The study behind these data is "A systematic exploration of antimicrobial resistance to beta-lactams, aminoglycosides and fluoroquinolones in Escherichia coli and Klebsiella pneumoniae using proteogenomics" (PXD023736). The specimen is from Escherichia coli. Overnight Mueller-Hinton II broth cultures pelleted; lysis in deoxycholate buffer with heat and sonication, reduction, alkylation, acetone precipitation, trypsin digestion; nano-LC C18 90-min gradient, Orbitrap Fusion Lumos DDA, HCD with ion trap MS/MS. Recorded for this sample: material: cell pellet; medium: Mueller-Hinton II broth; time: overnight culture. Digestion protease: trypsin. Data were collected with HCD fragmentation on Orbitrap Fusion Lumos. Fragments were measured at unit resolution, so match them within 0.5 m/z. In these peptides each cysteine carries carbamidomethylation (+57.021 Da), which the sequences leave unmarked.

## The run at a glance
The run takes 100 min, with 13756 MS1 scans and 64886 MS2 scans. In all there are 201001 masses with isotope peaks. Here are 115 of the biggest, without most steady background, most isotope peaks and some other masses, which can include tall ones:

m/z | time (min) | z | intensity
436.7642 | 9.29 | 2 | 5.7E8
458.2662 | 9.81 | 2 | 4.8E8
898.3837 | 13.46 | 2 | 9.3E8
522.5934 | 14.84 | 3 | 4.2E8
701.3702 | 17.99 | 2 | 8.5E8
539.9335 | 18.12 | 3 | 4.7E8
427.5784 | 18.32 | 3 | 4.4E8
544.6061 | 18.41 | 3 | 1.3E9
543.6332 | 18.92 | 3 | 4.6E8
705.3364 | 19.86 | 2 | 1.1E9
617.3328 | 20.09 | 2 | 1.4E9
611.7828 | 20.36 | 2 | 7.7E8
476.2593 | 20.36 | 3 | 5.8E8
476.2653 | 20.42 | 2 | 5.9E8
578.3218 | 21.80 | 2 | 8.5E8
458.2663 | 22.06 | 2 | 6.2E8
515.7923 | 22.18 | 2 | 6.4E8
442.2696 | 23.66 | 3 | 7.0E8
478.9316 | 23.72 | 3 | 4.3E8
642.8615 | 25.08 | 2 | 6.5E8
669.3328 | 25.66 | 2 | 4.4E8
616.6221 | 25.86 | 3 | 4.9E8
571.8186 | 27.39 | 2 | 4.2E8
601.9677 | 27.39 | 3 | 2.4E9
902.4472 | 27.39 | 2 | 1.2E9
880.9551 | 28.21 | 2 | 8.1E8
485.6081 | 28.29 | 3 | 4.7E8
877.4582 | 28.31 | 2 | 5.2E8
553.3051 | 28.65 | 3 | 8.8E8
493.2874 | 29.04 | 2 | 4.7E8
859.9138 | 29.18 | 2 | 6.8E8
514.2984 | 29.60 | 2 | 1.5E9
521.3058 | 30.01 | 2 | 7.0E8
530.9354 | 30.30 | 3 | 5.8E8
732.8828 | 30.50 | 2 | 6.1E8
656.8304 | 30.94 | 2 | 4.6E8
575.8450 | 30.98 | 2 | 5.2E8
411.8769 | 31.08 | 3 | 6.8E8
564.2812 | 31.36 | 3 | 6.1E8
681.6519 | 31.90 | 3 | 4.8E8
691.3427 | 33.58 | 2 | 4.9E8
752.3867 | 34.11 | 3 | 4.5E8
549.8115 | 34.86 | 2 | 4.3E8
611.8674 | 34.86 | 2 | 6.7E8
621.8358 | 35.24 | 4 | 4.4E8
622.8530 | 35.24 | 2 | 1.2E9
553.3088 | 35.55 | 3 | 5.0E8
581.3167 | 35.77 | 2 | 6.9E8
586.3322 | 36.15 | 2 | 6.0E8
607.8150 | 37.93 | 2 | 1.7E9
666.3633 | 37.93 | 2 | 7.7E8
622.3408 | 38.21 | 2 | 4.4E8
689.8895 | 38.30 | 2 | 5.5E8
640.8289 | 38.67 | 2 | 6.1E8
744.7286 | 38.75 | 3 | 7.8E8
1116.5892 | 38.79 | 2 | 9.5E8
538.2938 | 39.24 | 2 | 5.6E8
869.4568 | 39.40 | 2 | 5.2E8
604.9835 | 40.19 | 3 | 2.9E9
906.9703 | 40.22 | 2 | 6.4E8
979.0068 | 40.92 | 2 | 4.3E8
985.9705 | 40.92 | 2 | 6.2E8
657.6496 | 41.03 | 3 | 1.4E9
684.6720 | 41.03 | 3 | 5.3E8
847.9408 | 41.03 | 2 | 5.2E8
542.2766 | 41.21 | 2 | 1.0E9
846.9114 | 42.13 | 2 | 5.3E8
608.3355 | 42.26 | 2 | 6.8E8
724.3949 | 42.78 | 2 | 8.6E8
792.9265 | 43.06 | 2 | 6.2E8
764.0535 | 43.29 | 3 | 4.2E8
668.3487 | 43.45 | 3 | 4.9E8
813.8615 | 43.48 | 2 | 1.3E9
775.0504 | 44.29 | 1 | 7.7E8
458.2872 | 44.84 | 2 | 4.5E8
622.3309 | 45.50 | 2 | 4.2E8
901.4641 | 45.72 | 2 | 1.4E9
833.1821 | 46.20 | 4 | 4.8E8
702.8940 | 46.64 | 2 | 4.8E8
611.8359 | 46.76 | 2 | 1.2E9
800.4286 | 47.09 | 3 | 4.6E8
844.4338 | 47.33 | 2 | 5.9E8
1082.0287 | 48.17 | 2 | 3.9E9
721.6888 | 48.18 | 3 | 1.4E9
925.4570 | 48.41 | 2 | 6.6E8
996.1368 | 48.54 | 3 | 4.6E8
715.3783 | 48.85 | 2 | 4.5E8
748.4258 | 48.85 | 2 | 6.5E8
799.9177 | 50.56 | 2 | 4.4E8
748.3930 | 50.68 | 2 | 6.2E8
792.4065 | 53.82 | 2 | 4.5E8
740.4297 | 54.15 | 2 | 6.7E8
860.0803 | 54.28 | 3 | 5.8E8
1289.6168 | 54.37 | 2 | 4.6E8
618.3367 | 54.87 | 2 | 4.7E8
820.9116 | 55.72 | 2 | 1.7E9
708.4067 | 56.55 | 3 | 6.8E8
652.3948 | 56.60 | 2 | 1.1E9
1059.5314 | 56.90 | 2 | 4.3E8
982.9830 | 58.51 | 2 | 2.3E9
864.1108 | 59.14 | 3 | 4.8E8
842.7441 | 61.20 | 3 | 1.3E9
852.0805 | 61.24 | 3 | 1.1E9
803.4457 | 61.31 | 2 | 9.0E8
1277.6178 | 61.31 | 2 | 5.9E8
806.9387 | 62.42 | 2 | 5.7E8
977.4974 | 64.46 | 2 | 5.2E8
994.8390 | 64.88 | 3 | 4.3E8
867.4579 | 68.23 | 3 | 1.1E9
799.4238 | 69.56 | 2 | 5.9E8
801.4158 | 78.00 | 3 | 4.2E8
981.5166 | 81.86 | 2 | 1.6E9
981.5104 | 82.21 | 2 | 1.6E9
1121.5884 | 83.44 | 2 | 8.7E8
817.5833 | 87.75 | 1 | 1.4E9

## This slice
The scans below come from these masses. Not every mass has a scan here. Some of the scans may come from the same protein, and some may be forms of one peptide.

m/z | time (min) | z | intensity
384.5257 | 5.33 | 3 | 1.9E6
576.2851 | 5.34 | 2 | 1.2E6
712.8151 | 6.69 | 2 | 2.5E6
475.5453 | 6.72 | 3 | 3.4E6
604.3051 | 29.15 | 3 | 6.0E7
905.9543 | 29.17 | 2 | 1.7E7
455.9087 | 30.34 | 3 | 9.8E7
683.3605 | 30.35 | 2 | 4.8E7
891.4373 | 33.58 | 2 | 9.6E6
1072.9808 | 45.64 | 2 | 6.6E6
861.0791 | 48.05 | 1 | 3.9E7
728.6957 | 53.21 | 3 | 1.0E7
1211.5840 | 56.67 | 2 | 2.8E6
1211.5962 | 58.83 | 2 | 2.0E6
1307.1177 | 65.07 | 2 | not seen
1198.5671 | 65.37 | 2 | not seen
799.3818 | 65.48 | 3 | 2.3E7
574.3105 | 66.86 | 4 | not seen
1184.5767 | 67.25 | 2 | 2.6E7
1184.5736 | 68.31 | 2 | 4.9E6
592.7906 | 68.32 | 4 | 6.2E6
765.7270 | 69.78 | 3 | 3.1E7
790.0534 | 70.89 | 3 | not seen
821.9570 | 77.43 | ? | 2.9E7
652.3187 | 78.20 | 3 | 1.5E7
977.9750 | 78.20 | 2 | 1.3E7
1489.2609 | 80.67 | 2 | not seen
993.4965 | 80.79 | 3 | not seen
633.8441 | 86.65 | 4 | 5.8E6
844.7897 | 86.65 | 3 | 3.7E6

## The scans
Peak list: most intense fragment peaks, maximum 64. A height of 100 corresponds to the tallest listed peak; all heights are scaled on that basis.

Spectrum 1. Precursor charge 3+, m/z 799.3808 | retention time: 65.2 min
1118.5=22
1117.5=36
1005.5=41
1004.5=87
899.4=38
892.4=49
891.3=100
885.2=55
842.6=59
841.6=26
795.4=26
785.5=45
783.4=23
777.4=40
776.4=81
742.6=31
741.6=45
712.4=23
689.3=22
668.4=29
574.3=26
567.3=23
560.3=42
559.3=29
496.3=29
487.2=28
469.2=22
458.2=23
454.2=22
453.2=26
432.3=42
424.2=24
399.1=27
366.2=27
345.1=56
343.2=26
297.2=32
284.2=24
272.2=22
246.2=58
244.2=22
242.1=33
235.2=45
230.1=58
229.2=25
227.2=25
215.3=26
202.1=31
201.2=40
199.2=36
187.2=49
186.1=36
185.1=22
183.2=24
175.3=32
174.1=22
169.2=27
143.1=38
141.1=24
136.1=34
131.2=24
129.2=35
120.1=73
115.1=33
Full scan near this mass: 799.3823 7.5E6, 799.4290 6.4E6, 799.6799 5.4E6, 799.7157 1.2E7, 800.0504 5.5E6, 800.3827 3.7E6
Ion assignments:
- a2, 115.1
- F immonium, 120.1
- b2, 143.1
- y1, 175.3
- a3 or y2-NH3, 229.2
- y2, 246.2
- y4, 432.3
- b5-H2O, 469.2
- b5, 487.2
- y10²⁺, 559.3
- y5, 560.3
- y11²⁺, 668.4
- y6, 689.3
- y7, 776.4
- y7 M+1, 777.4
- y13²⁺, 785.5
- y14²⁺, 842.6
- y8, 891.3
- y8 M+1, 892.4
- y15²⁺, 899.4
- y9, 1004.5
- y9 M+1, 1005.5
- y10, 1117.5
- y10 M+1, 1118.5
Possible identities:
* AANDDLLNSFW(+31.99)LLDSEKGEAR (prob. 90%)
From: Autonomous glycyl radical cofactor (grcA, P68067)

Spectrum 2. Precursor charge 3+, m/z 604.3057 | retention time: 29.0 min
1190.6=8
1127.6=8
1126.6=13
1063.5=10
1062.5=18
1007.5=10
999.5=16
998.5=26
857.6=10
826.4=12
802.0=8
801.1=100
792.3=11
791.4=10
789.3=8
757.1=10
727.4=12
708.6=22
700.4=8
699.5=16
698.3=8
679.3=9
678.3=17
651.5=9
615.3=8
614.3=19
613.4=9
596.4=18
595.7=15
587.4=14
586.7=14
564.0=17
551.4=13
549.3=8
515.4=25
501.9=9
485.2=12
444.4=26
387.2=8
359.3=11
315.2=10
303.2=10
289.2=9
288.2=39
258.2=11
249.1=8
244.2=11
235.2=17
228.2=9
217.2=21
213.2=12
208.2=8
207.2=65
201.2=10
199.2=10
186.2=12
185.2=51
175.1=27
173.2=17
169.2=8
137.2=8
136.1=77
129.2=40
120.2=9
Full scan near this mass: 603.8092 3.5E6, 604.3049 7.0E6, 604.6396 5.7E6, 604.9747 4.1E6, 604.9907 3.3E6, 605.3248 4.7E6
Ion assignments:
- Y immonium, 136.1
- y1, 175.1
- a2, 207.2
- b2, 235.2
- y2, 288.2
- y6-H2O²⁺, 387.2
- b10-H2O²⁺, 501.9
- y4, 549.3
- y10²⁺, 595.7
- y5, 678.3
- y5 M+1, 679.3
- y6, 791.4
- y9, 1062.5
- y9 M+1, 1063.5
- y10, 1190.6
Possible identities:
* AYSEAVKGDVLEM(+15.99)NIR (prob. 99%)
From: Probable quinol monooxygenase YgiN (ygiN, P0ADU3)

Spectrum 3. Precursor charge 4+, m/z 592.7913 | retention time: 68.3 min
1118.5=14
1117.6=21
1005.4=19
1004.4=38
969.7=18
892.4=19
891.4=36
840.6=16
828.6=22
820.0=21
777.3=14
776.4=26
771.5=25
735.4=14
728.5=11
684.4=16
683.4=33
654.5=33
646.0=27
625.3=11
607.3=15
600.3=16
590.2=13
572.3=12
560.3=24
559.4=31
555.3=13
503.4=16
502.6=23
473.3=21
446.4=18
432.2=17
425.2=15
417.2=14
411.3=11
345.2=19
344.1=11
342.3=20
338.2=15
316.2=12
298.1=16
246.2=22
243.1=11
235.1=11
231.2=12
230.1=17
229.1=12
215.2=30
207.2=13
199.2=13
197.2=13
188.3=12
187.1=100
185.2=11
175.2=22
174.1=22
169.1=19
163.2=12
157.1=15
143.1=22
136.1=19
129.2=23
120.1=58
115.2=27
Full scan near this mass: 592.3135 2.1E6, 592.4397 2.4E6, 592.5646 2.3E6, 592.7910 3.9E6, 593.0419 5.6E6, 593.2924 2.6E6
Relative to scan 1, this peptide measures about 27.98 Da lighter. Recurring here: that scan's y2, y4, y5, y7, y8, y9, y10 and y10²⁺. Moved by the same mass, divided by the ion's charge: that scan's y11²⁺ to 654.5, y13²⁺ to 771.5, y14²⁺ to 828.6.
Ion assignments:
- F immonium, 120.1
- b2, 143.1
- y1-H2O, 157.1
- a3 or y2-NH3, 229.1
- y2, 246.2
- a4, 344.1
- y6²⁺, 345.2
- y4, 432.2
- y8²⁺, 446.4
- y10²⁺, 559.4
- y5, 560.3
- b6, 600.3
- y11²⁺, 654.5
- y13²⁺, 771.5
- y7, 776.4
- y7 M+1, 777.3
- y14²⁺, 828.6
- b15²⁺, 840.6
- y8, 891.4
- y8 M+1, 892.4
- y9, 1004.4
- y9 M+1, 1005.4
- y10, 1117.6
- y10 M+1, 1118.5
Possible identities:
* AANDDLLNSFW(+3.99)LLDSEKGEAR (prob. 90%)
From: Autonomous glycyl radical cofactor (grcA, P68067)

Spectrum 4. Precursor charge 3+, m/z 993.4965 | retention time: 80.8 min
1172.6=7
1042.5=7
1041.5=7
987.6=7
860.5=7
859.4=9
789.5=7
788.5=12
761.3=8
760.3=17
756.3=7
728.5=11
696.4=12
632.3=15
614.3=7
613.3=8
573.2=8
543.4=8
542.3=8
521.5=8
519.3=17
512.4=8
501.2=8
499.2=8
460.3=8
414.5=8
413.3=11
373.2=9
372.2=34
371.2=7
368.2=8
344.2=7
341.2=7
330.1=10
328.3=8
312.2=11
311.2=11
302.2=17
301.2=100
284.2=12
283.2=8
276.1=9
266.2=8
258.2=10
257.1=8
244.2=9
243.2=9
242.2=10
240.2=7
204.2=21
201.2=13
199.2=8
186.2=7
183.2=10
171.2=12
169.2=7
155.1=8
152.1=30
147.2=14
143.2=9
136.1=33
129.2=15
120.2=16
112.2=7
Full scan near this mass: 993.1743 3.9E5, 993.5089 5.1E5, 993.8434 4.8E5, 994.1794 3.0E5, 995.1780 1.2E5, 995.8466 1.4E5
Ion assignments:
- F immonium, 120.2
- y1-H2O, 129.2
- a2, 143.2
- y1, 147.2
- b2, 171.2
- y2, 204.2
- b3, 242.2
- y3-H2O, 283.2
- y3-NH3, 284.2
- y3, 301.2
- b4, 371.2
- y4, 372.2
- y4 M+1, 373.2
- b6, 499.2
- y5-H2O, 501.2
- y5, 519.3
- b7, 613.3
- y6, 632.3
- b15-H2O²⁺, 728.5
- b8, 760.3
- b8 M+1, 761.3
- y8, 788.5
- y8 M+1, 789.5
- y9, 859.4
- y10, 987.6
- b11-H2O, 1041.5
- b12, 1172.6
Possible identities:
* AVAEGANM(+15.99)PTTIEATELFQ(+0.98)QAGVLFAPGK (prob. 60%)
* AVAEGANM(+15.99)PTTIEATELFQQAGVLFAPGK selected as M+1 (prob. 15%)
* AVAEGAN(+0.98)M(+15.99)PTTIEATELFQQAGVLFAPGK (prob. 5%)
* AVAEGANM(+15.99)PTTIEATELFQQ(+0.98)AGVLFAPGK (prob. 5%)
From: NADP-specific glutamate dehydrogenase (gdhA, P00370)

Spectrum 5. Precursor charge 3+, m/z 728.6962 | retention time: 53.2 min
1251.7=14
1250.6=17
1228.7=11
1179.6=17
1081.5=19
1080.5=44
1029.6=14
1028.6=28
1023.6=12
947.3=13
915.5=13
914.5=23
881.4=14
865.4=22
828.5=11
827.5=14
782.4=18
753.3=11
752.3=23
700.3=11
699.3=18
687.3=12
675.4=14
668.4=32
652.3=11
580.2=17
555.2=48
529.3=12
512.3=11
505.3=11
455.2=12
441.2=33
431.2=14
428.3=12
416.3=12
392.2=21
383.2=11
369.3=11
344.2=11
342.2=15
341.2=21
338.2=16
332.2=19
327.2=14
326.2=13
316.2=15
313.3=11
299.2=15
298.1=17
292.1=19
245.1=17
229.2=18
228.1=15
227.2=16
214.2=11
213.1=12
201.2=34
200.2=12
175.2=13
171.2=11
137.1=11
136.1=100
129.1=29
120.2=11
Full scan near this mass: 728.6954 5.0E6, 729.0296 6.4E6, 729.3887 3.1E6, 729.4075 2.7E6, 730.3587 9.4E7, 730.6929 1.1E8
Ion assignments:
- b2, 129.1
- Y immonium, 136.1
- b3, 292.1
- y2, 338.2
- y4, 580.2
- y12²⁺, 675.4
- y6, 752.3
- y6 M+1, 753.3
- y7, 865.4
- y18²⁺, 1028.6
- y9, 1080.5
- y9 M+1, 1081.5
- y10, 1179.6
- y11, 1250.6
- y11 M+1, 1251.7
Possible identities:
* AGYAEDEVVAVSKLGDIEYR (prob. 99%)
From: Autonomous glycyl radical cofactor (grcA, P68067)

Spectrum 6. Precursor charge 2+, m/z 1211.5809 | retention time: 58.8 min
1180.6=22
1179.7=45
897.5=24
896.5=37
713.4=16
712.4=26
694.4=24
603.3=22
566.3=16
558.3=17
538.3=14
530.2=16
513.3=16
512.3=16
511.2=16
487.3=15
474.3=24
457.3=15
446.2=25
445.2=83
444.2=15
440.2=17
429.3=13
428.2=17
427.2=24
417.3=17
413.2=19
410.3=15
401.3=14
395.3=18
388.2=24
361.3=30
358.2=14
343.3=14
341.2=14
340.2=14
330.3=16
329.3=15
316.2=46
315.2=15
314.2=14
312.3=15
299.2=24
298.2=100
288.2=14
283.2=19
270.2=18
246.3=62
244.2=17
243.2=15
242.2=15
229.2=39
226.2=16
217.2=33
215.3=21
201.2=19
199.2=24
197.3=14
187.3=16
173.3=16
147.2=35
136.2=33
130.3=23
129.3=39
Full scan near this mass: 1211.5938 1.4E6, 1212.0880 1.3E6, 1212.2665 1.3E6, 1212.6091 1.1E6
Ion assignments:
- y1, 147.2
- b2-H2O, 199.2
- b2, 217.2
- y2-NH3, 229.2
- y2, 246.3
- a3, 288.2
- b3-H2O, 298.2
- b3, 316.2
- y3-H2O, 343.3
- y3, 361.3
- a4, 417.3
- b4-H2O, 427.2
- b4, 445.2
- b4 M+1, 446.2
- y4, 474.3
- a5, 530.2
- b5, 558.3
- y5, 603.3
Possible identities:
* DTVEIQGEVDKDW(+3.99)NSVEIDVK (prob. 30%)
From: Protein YgiW (ygiW, P0ADU6), if the peptide is right

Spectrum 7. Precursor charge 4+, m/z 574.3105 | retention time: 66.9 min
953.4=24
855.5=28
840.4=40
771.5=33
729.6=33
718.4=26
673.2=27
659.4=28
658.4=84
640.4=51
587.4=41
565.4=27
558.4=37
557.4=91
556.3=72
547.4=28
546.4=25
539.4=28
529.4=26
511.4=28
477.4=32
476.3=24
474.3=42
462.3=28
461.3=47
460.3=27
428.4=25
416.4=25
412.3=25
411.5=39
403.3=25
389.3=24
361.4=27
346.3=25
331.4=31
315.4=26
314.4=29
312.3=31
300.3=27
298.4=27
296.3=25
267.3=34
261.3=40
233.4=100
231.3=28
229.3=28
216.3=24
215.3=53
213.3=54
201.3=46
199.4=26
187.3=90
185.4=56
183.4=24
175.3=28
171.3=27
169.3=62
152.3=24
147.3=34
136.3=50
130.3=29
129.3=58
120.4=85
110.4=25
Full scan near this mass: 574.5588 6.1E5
Ion assignments: no ion series assigned
Possible identities: no reliable match

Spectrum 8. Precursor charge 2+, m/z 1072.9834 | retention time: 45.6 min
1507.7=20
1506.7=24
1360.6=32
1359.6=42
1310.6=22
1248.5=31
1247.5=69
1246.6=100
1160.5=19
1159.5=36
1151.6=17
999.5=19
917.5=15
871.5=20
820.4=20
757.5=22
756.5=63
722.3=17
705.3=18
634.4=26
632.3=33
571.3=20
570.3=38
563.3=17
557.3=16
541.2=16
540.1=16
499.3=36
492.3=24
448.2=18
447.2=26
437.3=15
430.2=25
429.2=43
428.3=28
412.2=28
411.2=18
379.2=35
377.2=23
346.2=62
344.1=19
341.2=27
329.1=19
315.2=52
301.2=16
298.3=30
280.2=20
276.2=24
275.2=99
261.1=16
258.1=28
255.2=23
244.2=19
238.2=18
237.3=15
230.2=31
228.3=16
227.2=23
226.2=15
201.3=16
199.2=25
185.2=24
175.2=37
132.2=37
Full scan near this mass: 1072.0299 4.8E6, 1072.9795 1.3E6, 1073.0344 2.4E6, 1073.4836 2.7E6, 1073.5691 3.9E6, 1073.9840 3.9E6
Ion assignments:
- y1, 175.2
- b2-NH3, 258.1
- b2, 275.2
- b3-NH3, 329.1
- b3, 346.2
- y3, 379.2
- b4-H2O, 429.2
- b4, 447.2
- y4, 492.3
- b5-H2O, 557.3
- y5, 563.3
- y6, 634.4
- b6-NH3, 705.3
- b6, 722.3
- y8, 820.4
- y9-H2O, 917.5
- y12, 1310.6
Possible identities:
* NCATQFISCQDSVAALGM(+15.99)R (prob. 99%)
From: Diaminopropionate ammonia-lyase (ygeX, P66901)

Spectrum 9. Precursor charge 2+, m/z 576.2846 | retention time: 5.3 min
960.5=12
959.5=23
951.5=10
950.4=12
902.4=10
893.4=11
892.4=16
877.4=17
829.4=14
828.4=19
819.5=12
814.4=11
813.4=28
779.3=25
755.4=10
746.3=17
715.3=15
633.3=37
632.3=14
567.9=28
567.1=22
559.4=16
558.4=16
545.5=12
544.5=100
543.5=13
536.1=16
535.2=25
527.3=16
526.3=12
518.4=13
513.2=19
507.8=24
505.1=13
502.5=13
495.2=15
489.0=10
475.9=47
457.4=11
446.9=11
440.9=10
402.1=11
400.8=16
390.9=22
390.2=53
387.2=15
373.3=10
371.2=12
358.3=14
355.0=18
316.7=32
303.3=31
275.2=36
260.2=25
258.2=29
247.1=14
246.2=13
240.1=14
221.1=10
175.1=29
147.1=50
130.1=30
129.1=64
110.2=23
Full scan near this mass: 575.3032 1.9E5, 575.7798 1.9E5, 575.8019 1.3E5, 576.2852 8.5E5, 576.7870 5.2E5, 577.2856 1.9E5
Ion assignments:
- y1-H2O, 129.1
- y1, 147.1
- a2, 247.1
- y2, 260.2
- b2, 275.2
- b5²⁺, 316.7
- b3-H2O, 371.2
- y3, 373.3
- b6²⁺, 390.2
- y8²⁺, 507.8
- b5, 632.3
- b6, 779.3
- y7, 877.4
- b7, 892.4
- b7 M+1, 893.4
Possible identities:
* HHNQDM(+15.99)IIK (prob. 99%)
From: Ribosome maturation factor RimM (rimM, P0A7X8)

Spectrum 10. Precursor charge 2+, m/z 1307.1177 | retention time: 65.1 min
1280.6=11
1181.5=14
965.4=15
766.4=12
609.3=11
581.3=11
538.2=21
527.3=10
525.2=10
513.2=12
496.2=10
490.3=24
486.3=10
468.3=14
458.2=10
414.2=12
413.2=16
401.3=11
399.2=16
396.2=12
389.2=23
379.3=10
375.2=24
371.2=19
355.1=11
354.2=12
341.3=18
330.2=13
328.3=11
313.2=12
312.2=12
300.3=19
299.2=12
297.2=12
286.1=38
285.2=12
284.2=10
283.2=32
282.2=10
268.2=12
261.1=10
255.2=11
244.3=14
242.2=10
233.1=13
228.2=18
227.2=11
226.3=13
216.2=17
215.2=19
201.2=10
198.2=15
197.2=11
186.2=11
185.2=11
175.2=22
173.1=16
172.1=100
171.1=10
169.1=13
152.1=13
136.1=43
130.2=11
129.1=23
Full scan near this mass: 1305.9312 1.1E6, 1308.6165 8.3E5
Ion assignments:
- Y immonium, 136.1
- y1, 175.2
- b2, 215.2
- b3-H2O, 268.2
- b3, 286.1
- a4, 371.2
- y3, 375.2
- b4, 399.2
- y4, 490.3
- b6-NH3, 609.3
Possible identities:
* VDAILNLGAECIVTDM(+15.99)NYDDTVR (prob. 90%)
From: Diaminopropionate ammonia-lyase (ygeX, P66901)

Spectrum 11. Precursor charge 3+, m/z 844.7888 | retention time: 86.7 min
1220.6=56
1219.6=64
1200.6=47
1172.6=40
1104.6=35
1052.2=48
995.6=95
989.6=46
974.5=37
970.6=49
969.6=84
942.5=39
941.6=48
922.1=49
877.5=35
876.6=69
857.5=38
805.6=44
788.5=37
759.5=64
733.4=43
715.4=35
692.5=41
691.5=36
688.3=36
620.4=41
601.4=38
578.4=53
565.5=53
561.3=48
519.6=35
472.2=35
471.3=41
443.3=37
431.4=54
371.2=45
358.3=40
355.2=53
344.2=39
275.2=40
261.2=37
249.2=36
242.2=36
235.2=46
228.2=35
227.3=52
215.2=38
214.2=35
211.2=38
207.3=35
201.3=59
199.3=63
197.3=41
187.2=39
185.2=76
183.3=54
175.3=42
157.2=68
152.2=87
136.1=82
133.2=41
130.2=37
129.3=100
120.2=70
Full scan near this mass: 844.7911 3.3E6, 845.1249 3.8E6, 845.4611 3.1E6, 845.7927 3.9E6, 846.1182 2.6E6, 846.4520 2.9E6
Ion assignments:
- F immonium, 120.2
- Y immonium, 136.1
- a2, 157.2
- b2, 185.2
- a3, 214.2
- b3, 242.2
- y2, 275.2
- y4, 431.4
- b5, 561.3
- b10²⁺, 565.5
- y5, 578.4
- y6, 691.5
- b13²⁺, 715.4
- b7, 759.5
- y7, 805.6
- y8, 876.6
- y8 M+1, 877.5
- b9, 969.6
- b9 M+1, 970.6
- y9, 989.6
- y10, 1104.6
- b11, 1200.6
Possible identities:
* IAGYRPTPLCALDDLANLFGVKK (prob. 99%)
From: Diaminopropionate ammonia-lyase (ygeX, P66901)

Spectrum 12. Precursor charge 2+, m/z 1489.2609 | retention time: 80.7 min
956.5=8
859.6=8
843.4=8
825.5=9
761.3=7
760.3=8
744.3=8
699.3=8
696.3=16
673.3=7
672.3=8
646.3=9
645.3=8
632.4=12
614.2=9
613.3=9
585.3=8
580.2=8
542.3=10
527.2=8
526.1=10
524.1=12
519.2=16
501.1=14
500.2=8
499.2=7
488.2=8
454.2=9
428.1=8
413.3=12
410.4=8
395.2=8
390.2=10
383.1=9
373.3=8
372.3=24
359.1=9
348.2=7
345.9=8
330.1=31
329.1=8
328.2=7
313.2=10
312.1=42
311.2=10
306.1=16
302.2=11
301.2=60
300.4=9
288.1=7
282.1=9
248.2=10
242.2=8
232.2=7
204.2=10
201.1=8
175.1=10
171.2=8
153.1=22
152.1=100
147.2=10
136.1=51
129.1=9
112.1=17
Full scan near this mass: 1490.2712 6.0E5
Ion assignments:
- y1-H2O, 129.1
- y1, 147.2
- b2, 171.2
- y2, 204.2
- b3, 242.2
- y3, 301.2
- y4, 372.3
- y4 M+1, 373.3
- b5-H2O, 410.4
- b5, 428.1
- b6, 499.2
- y5, 519.2
- a7, 585.3
- b7, 613.3
- y6, 632.4
- b8, 760.3
- y9, 859.6
Possible identities:
* AVAEGANM(+15.99)PTTIEATELFQQAGVLFAPGK (prob. 90%)
From: NADP-specific glutamate dehydrogenase (gdhA, P00370)

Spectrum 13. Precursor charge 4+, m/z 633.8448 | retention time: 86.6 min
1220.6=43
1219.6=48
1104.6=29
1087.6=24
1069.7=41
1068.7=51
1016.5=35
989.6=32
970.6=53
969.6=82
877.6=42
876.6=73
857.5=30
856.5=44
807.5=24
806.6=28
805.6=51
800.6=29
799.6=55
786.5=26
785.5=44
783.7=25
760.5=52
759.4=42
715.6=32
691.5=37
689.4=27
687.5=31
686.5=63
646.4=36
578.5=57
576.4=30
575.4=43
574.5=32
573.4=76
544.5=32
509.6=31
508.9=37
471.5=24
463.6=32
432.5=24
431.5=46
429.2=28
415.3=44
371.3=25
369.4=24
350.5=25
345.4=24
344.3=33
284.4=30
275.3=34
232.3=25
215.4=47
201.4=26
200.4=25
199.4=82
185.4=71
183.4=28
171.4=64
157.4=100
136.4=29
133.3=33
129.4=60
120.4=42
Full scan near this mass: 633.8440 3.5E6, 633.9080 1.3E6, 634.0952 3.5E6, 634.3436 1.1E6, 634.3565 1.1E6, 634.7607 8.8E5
Same neutral mass as scan 11, in a different charge state and at about the same time. The peaks in common include scan 11's y2, y4, y5, y6, y7, y8, y9 and y10.
Ion assignments:
- y2, 275.3
- b8²⁺, 429.2
- y4, 431.5
- y5, 578.5
- y6, 691.5
- b7, 759.4
- y21³⁺, 783.7
- y7, 805.6
- y7 M+1, 806.6
- b8, 856.5
- b8 M+1, 857.5
- y8, 876.6
- y8 M+1, 877.6
- b9, 969.6
- b9 M+1, 970.6
- y9, 989.6
- y10, 1104.6
- y11, 1219.6
- y11 M+1, 1220.6
Possible identities:
* IAGYRPTPLCALDDLANLFGVKK (prob. 99%)
From: Diaminopropionate ammonia-lyase (ygeX, P66901)

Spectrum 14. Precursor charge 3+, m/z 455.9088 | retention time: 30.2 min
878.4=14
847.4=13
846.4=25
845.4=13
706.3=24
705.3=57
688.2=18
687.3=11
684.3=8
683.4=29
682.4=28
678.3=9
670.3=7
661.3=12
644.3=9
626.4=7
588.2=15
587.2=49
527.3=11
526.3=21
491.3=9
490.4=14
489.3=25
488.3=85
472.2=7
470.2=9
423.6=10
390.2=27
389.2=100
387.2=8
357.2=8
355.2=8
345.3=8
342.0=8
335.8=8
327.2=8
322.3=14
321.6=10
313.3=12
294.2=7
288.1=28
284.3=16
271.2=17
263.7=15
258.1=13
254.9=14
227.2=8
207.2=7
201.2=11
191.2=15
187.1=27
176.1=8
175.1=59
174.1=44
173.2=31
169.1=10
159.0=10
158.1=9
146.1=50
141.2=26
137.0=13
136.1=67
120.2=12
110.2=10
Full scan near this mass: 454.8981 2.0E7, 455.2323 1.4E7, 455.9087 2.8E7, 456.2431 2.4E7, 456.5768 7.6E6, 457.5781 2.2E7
Ion assignments:
- a2, 173.2
- y1, 175.1
- y2-NH3, 271.2
- y2, 288.1
- b5²⁺, 294.2
- b6-H2O²⁺, 335.8
- b3, 357.2
- y3, 389.2
- y4-H2O, 470.2
- b4, 472.2
- y4, 488.3
- b5, 587.2
- b5 M+1, 588.2
- b6-H2O, 670.3
- y5, 678.3
- b6, 688.2
- b7, 878.4
Possible identities:
* SLRDDTW(+3.99)VTLR (prob. 90%)
From: Protein YgiW (ygiW, P0ADU6)

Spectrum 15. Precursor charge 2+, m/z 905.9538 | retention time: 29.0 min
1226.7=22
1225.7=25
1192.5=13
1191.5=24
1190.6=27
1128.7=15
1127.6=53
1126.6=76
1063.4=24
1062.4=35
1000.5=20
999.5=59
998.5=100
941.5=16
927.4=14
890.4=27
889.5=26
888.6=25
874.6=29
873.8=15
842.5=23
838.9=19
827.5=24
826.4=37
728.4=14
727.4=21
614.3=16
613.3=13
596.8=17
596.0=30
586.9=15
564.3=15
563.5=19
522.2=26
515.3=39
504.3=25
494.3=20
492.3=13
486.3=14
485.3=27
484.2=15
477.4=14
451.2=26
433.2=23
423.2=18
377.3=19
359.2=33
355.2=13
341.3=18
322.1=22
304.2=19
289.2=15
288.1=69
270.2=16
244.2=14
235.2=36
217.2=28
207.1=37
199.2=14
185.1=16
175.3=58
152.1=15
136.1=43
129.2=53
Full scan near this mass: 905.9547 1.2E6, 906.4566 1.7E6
The same neutral mass as scan 2, at another charge and at about the same time. Shared peaks include scan 2's b2, y1, y2, y9, y10 and y10²⁺.
Ion assignments:
- Y immonium, 136.1
- y1, 175.3
- a2, 207.1
- b2-H2O, 217.2
- b2, 235.2
- y2-H2O, 270.2
- y2, 288.1
- b3-H2O, 304.2
- b3, 322.1
- a4, 423.2
- b4-H2O, 433.2
- b4, 451.2
- a5 or y8-H2O²⁺, 494.3
- b5-H2O, 504.3
- b5, 522.2
- y10²⁺, 596.0
- y7, 890.4
- y9, 1062.4
- y9 M+1, 1063.4
- y10, 1190.6
- y10 M+1, 1191.5
Possible identities:
* AYSEAVKGDVLEM(+15.99)NIR (prob. 99%)
From: Probable quinol monooxygenase YgiN (ygiN, P0ADU3)

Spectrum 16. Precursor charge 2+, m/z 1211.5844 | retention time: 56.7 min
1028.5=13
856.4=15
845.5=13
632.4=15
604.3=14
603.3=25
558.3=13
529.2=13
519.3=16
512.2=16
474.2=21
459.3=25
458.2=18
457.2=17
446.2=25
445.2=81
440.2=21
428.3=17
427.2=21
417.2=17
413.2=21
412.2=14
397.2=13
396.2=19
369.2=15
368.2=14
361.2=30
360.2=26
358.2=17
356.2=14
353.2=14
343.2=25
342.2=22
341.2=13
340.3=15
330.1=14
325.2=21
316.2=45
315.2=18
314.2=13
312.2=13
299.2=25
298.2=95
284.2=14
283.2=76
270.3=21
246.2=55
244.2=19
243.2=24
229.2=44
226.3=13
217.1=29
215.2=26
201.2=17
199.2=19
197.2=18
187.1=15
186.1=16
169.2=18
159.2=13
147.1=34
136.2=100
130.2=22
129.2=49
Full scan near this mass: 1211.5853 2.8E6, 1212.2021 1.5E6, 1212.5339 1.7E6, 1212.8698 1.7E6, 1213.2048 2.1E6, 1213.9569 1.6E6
Ion assignments:
- y1-H2O, 129.2
- y1, 147.1
- b2, 217.1
- y2-NH3, 229.2
- y2, 246.2
- b3-H2O, 298.2
- b3, 316.2
- y3-H2O, 343.2
- y3, 361.2
- a4, 417.2
- b4-H2O, 427.2
- b4, 445.2
- b4 M+1, 446.2
- y4, 474.2
- b5, 558.3
- y5, 603.3
Possible identities:
* DTVEIQGEVDKDW(+3.99)NSVEIDVK (prob. 75%)
From: Protein YgiW (ygiW, P0ADU6), if the peptide is right

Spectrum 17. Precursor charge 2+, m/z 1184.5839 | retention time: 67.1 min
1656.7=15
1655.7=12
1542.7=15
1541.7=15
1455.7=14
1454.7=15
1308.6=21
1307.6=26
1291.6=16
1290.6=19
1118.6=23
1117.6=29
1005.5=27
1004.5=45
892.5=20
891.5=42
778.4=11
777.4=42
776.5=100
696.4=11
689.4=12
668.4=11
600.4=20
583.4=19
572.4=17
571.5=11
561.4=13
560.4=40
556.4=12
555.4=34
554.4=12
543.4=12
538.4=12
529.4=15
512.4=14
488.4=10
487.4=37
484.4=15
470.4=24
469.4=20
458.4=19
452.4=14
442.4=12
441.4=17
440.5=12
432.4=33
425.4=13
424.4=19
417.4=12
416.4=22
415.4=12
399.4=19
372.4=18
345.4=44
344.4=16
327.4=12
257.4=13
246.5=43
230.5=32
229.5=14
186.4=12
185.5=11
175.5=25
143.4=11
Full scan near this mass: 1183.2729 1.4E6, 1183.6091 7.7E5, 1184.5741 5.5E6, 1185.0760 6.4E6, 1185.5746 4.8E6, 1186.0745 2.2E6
The same neutral mass as scan 3, at another charge. Shared peaks include that scan's b6, y2, y4, y5, y7, y8, y9 and y10.
Ion assignments:
- b2, 143.4
- y2, 246.5
- b3, 257.4
- b4, 372.4
- y4, 432.4
- b5-H2O, 469.4
- b5-NH3, 470.4
- b5, 487.4
- b5 M+1, 488.4
- y5-NH3, 543.4
- y5, 560.4
- y5 M+1, 561.4
- a6, 572.4
- b6-NH3, 583.4
- b6, 600.4
- y6, 689.4
- b7-NH3, 696.4
- y7, 776.5
- y7 M+1, 777.4
- y8, 891.5
- y8 M+1, 892.5
- y9, 1004.5
- y9 M+1, 1005.5
- y10, 1117.6
- y10 M+1, 1118.6
- y11, 1307.6
- y11 M+1, 1308.6
- y12, 1454.7
- y12 M+1, 1455.7
- y13, 1541.7
- y13 M+1, 1542.7
- y14, 1655.7
- y14 M+1, 1656.7
Possible identities:
* AANDDLLNSFW(+3.99)LLDSEKGEAR (prob. 90%)
From: Autonomous glycyl radical cofactor (grcA, P68067)

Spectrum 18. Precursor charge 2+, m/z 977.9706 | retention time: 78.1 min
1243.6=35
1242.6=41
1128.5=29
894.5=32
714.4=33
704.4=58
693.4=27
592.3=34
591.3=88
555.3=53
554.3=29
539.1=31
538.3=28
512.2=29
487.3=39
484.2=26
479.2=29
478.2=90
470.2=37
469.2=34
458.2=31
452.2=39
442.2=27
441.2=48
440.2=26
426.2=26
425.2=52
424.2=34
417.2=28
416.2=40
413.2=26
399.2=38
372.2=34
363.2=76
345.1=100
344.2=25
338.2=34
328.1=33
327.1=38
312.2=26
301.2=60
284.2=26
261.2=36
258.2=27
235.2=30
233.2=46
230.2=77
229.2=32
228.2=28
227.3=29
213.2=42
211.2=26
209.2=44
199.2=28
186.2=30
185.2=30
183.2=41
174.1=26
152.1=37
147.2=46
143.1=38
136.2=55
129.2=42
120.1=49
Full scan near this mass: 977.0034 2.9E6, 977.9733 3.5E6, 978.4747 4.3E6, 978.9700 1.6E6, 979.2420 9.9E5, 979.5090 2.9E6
Compared with scan 3, this peptide measures about 413.21 Da lighter. Shared peaks include that scan's b2. Moved by the same mass: that scan's y5 to 147.2 (y1 here), y7 to 363.2 (y3 here), y8 to 478.2 (y4 here), y9 to 591.3 (y5 here), y10 to 704.4 (y6 here).
Ion assignments:
- F immonium, 120.1
- b2, 143.1
- y1, 147.2
- a3, 229.2
- y2-H2O, 258.2
- a4, 344.2
- y3, 363.2
- b4, 372.2
- b5-H2O, 469.2
- y4, 478.2
- y4 M+1, 479.2
- b5, 487.3
- y5, 591.3
- y5 M+1, 592.3
- y6, 704.4
- y7, 894.5
- y9, 1128.5
- y10, 1242.6
- y10 M+1, 1243.6
Possible identities:
* AANDDLLNSFW(+3.99)LLDSEK (prob. 90%)
From: Autonomous glycyl radical cofactor (grcA, P68067)

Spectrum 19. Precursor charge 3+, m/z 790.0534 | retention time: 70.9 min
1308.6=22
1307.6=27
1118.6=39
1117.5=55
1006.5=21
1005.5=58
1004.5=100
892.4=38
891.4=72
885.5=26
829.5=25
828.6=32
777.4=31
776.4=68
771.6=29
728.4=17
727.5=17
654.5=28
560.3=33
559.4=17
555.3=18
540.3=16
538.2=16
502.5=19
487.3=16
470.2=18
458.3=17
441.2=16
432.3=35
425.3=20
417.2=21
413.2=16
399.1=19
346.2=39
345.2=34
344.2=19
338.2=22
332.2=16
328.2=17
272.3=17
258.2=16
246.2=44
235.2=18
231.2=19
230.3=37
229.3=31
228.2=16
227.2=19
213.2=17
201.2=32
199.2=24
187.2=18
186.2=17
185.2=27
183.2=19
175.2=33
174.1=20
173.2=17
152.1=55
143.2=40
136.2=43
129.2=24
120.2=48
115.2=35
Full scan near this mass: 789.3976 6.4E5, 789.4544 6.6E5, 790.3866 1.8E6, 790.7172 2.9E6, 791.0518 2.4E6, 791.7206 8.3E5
Same neutral mass as scan 3, in a different charge state, but 3 min later. Recurring here: scan 3's y7, y8, y9, y10, y10²⁺, y11²⁺, y13²⁺ and y14²⁺.
Ion assignments:
- a2, 115.2
- F immonium, 120.2
- b3²⁺, 129.2
- b2, 143.2
- y1, 175.2
- a3, 229.3
- y2, 246.2
- a4, 344.2
- y6²⁺, 345.2
- y4, 432.3
- b5-NH3, 470.2
- b5, 487.3
- y10²⁺, 559.4
- y5, 560.3
- y11²⁺, 654.5
- y13²⁺, 771.6
- y7, 776.4
- y7 M+1, 777.4
- y14²⁺, 828.6
- y8, 891.4
- y8 M+1, 892.4
- y9, 1004.5
- y9 M+1, 1005.5
- y10, 1117.5
- y10 M+1, 1118.6
- y11, 1307.6
- y11 M+1, 1308.6
Possible identities:
* AANDDLLNSFW(+3.99)LLDSEKGEAR (prob. 90%)
From: Autonomous glycyl radical cofactor (grcA, P68067)

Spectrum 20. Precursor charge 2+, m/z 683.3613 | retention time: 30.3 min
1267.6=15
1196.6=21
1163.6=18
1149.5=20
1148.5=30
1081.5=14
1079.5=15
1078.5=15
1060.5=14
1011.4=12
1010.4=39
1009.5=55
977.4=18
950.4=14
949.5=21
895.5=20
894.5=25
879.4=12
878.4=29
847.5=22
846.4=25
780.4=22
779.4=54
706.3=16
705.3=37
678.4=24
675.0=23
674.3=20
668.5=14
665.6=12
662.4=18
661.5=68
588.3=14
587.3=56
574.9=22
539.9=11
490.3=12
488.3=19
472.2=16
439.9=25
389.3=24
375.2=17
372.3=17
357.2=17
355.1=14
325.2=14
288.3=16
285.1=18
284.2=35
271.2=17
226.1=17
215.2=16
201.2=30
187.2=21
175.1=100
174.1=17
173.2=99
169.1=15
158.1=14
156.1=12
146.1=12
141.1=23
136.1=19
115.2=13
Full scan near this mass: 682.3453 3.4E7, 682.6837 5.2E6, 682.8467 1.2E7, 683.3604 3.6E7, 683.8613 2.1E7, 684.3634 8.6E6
The same neutral mass as scan 14, in a different charge state and at about the same time. Shared peaks include that scan's b4, b5, b7, y1, y2, y3, y4 and y5.
Ion assignments:
- y1-NH3, 158.1
- a2, 173.2
- y1, 175.1
- b2, 201.2
- y2-NH3, 271.2
- y2, 288.3
- b3, 357.2
- y3, 389.3
- b4, 472.2
- y4, 488.3
- b9²⁺, 539.9
- b5, 587.3
- b5 M+1, 588.3
- precursor-H2O²⁺, 674.3
- y5, 678.4
- y6, 779.4
- y6 M+1, 780.4
- b7, 878.4
- b7 M+1, 879.4
- y7, 894.5
- a8, 949.5
- b8, 977.4
- y8, 1009.5
- y8 M+1, 1010.4
- b9-H2O, 1060.5
- b9, 1078.5
- a10, 1163.6
Possible identities:
* SLRDDTW(+3.99)VTLR (prob. 90%)
From: Protein YgiW (ygiW, P0ADU6)

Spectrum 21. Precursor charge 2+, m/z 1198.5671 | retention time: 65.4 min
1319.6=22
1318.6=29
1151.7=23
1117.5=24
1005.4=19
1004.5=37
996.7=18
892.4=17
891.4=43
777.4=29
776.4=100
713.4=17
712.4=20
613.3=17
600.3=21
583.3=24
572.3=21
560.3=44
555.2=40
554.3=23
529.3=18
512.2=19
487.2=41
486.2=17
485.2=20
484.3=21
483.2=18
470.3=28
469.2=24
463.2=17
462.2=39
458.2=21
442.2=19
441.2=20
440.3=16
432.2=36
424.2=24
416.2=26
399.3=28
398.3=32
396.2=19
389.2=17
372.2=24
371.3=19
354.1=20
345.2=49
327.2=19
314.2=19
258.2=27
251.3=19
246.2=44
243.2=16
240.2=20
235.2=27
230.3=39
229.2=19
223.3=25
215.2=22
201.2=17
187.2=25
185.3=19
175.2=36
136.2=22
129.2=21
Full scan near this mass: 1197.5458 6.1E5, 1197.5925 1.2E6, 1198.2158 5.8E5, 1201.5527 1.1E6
The same neutral mass as scan 1, at another charge and at about the same time. Recurring here: scan 1's y1, y2, y4, y5, y7, y8, y9 and y10.
Ion assignments:
- y1, 175.2
- a3 or y2-NH3, 229.2
- b3-NH3, 240.2
- y2, 246.2
- b4-H2O, 354.1
- b4, 372.2
- y4, 432.2
- b5-H2O, 469.2
- b5-NH3, 470.3
- b5, 487.2
- y5, 560.3
- a6, 572.3
- b6-NH3, 583.3
- b6, 600.3
- b7, 713.4
- y7, 776.4
- y7 M+1, 777.4
- y8, 891.4
- y8 M+1, 892.4
- y9, 1004.5
- y9 M+1, 1005.4
- y10, 1117.5
- y11-NH3, 1318.6
- y11-NH3 M+1, 1319.6
Possible identities:
* AANDDLLNSFW(+31.99)LLDSEKGEAR (prob. 85%)
From: Autonomous glycyl radical cofactor (grcA, P68067)

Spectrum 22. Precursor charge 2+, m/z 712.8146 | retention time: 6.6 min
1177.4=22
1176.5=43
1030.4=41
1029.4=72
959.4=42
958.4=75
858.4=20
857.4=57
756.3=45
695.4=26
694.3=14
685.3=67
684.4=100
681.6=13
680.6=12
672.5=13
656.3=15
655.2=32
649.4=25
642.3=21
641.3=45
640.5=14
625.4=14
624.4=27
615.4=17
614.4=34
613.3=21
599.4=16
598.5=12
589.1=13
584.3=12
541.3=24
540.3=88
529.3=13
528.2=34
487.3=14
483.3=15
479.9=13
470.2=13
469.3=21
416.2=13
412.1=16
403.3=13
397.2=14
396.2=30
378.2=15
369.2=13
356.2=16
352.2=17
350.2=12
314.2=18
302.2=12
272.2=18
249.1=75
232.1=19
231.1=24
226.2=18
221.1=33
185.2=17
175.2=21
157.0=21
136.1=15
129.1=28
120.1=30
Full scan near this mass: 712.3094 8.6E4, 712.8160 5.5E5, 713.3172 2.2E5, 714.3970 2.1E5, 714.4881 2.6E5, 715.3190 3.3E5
Ion assignments:
- F immonium, 120.1
- y1-H2O, 157.0
- a2, 221.1
- b2-H2O, 231.1
- y2, 232.1
- b2, 249.1
- y3-NH3, 352.2
- y3, 369.2
- b3-H2O, 378.2
- b3, 396.2
- y9²⁺, 479.9
- y4, 483.3
- y5, 540.3
- y5 M+1, 541.3
- y6, 655.2
- y6 M+1, 656.3
- y7, 756.3
- y8, 857.4
- y8 M+1, 858.4
- y9, 958.4
- y9 M+1, 959.4
- y10, 1029.4
- y10 M+1, 1030.4
- y11, 1176.5
- y11 M+1, 1177.4
Possible identities:
* M(+15.99)TFATTTDGNHGR (prob. 99%)
From: Diaminopropionate ammonia-lyase (ygeX, P66901)

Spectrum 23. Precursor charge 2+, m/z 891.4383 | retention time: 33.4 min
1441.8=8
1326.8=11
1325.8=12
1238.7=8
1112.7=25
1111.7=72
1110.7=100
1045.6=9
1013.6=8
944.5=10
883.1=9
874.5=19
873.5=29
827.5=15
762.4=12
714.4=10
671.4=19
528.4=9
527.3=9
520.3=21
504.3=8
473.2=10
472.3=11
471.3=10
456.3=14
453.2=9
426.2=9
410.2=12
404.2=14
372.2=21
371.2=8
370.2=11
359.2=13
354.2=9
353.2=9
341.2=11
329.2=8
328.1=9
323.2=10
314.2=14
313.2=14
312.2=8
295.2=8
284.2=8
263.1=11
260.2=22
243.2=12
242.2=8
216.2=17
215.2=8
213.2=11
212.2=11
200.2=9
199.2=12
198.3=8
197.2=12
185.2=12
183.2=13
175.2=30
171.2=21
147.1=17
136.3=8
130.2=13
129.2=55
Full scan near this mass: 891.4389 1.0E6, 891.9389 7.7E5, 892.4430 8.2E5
Ion assignments:
- y1-H2O, 129.2
- y1, 147.1
- a2, 171.2
- b2, 199.2
- y2-H2O, 242.2
- y2-NH3, 243.2
- y2, 260.2
- b3, 314.2
- y3-H2O, 341.2
- y3, 359.2
- y4, 472.3
- y9, 944.5
- y10, 1045.6
Possible identities:
* VVDM(+15.99)M(+15.99)ETGSNDVLVIK (prob. 90%)
From: Ribosome maturation factor RimM (rimM, P0A7X8)

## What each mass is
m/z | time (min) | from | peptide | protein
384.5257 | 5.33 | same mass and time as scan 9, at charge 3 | HHNQDM(+15.99)IIK | rimM
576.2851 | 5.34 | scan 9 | HHNQDM(+15.99)IIK | rimM
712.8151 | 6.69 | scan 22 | M(+15.99)TFATTTDGNHGR | ygeX
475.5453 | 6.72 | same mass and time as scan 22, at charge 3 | M(+15.99)TFATTTDGNHGR | ygeX
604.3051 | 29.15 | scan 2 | AYSEAVKGDVLEM(+15.99)NIR | ygiN
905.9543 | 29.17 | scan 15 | AYSEAVKGDVLEM(+15.99)NIR | ygiN
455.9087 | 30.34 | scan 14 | SLRDDTW(+3.99)VTLR | ygiW
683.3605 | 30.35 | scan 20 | SLRDDTW(+3.99)VTLR | ygiW
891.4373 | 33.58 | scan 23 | VVDM(+15.99)M(+15.99)ETGSNDVLVIK | rimM
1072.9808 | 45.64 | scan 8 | NCATQFISCQDSVAALGM(+15.99)R | ygeX
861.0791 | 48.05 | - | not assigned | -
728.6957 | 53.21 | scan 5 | AGYAEDEVVAVSKLGDIEYR | grcA
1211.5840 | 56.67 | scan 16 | DTVEIQGEVDKDW(+3.99)NSVEIDVK (uncertain) | ygiW, if the peptide is right
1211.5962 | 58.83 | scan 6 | DTVEIQGEVDKDW(+3.99)NSVEIDVK (only a guess) | ygiW, if the peptide is right
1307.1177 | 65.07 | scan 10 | VDAILNLGAECIVTDM(+15.99)NYDDTVR | ygeX
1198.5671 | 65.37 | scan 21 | AANDDLLNSFW(+31.99)LLDSEKGEAR | grcA
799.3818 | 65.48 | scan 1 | AANDDLLNSFW(+31.99)LLDSEKGEAR | grcA
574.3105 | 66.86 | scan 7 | not assigned | -
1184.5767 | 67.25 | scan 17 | AANDDLLNSFW(+3.99)LLDSEKGEAR | grcA
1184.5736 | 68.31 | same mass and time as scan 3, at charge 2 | AANDDLLNSFW(+3.99)LLDSEKGEAR | grcA
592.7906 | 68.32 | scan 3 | AANDDLLNSFW(+3.99)LLDSEKGEAR | grcA
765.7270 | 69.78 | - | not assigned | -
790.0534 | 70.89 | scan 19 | AANDDLLNSFW(+3.99)LLDSEKGEAR | grcA
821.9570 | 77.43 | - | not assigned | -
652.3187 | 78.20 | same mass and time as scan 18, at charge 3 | AANDDLLNSFW(+3.99)LLDSEK | grcA
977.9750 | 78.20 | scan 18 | AANDDLLNSFW(+3.99)LLDSEK | grcA
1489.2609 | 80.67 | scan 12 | AVAEGANM(+15.99)PTTIEATELFQQAGVLFAPGK | gdhA
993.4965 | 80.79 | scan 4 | AVAEGANM(+15.99)PTTIEATELFQ(+0.98)QAGVLFAPGK (modification uncertain) | gdhA
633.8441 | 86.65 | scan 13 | IAGYRPTPLCALDDLANLFGVKK | ygeX
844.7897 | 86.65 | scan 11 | IAGYRPTPLCALDDLANLFGVKK | ygeX

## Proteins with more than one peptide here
- Scans 1, 3, 5, 17, 18, 19 and 21: 3 peptides of Autonomous glycyl radical cofactor (grcA, P68067). These scans cover residues 10-30 and 36-55 of its 127 residues.
- Scans 8, 10, 11, 13 and 22: 4 peptides of Diaminopropionate ammonia-lyase (ygeX, P66901). These scans cover residues 39-61, 113-125, 151-173 and 304-322 of its 398 residues.
- Scans 9 and 23: 2 peptides of Ribosome maturation factor RimM (rimM, P0A7X8). These scans cover residues 65-73 and 127-142 of its 182 residues.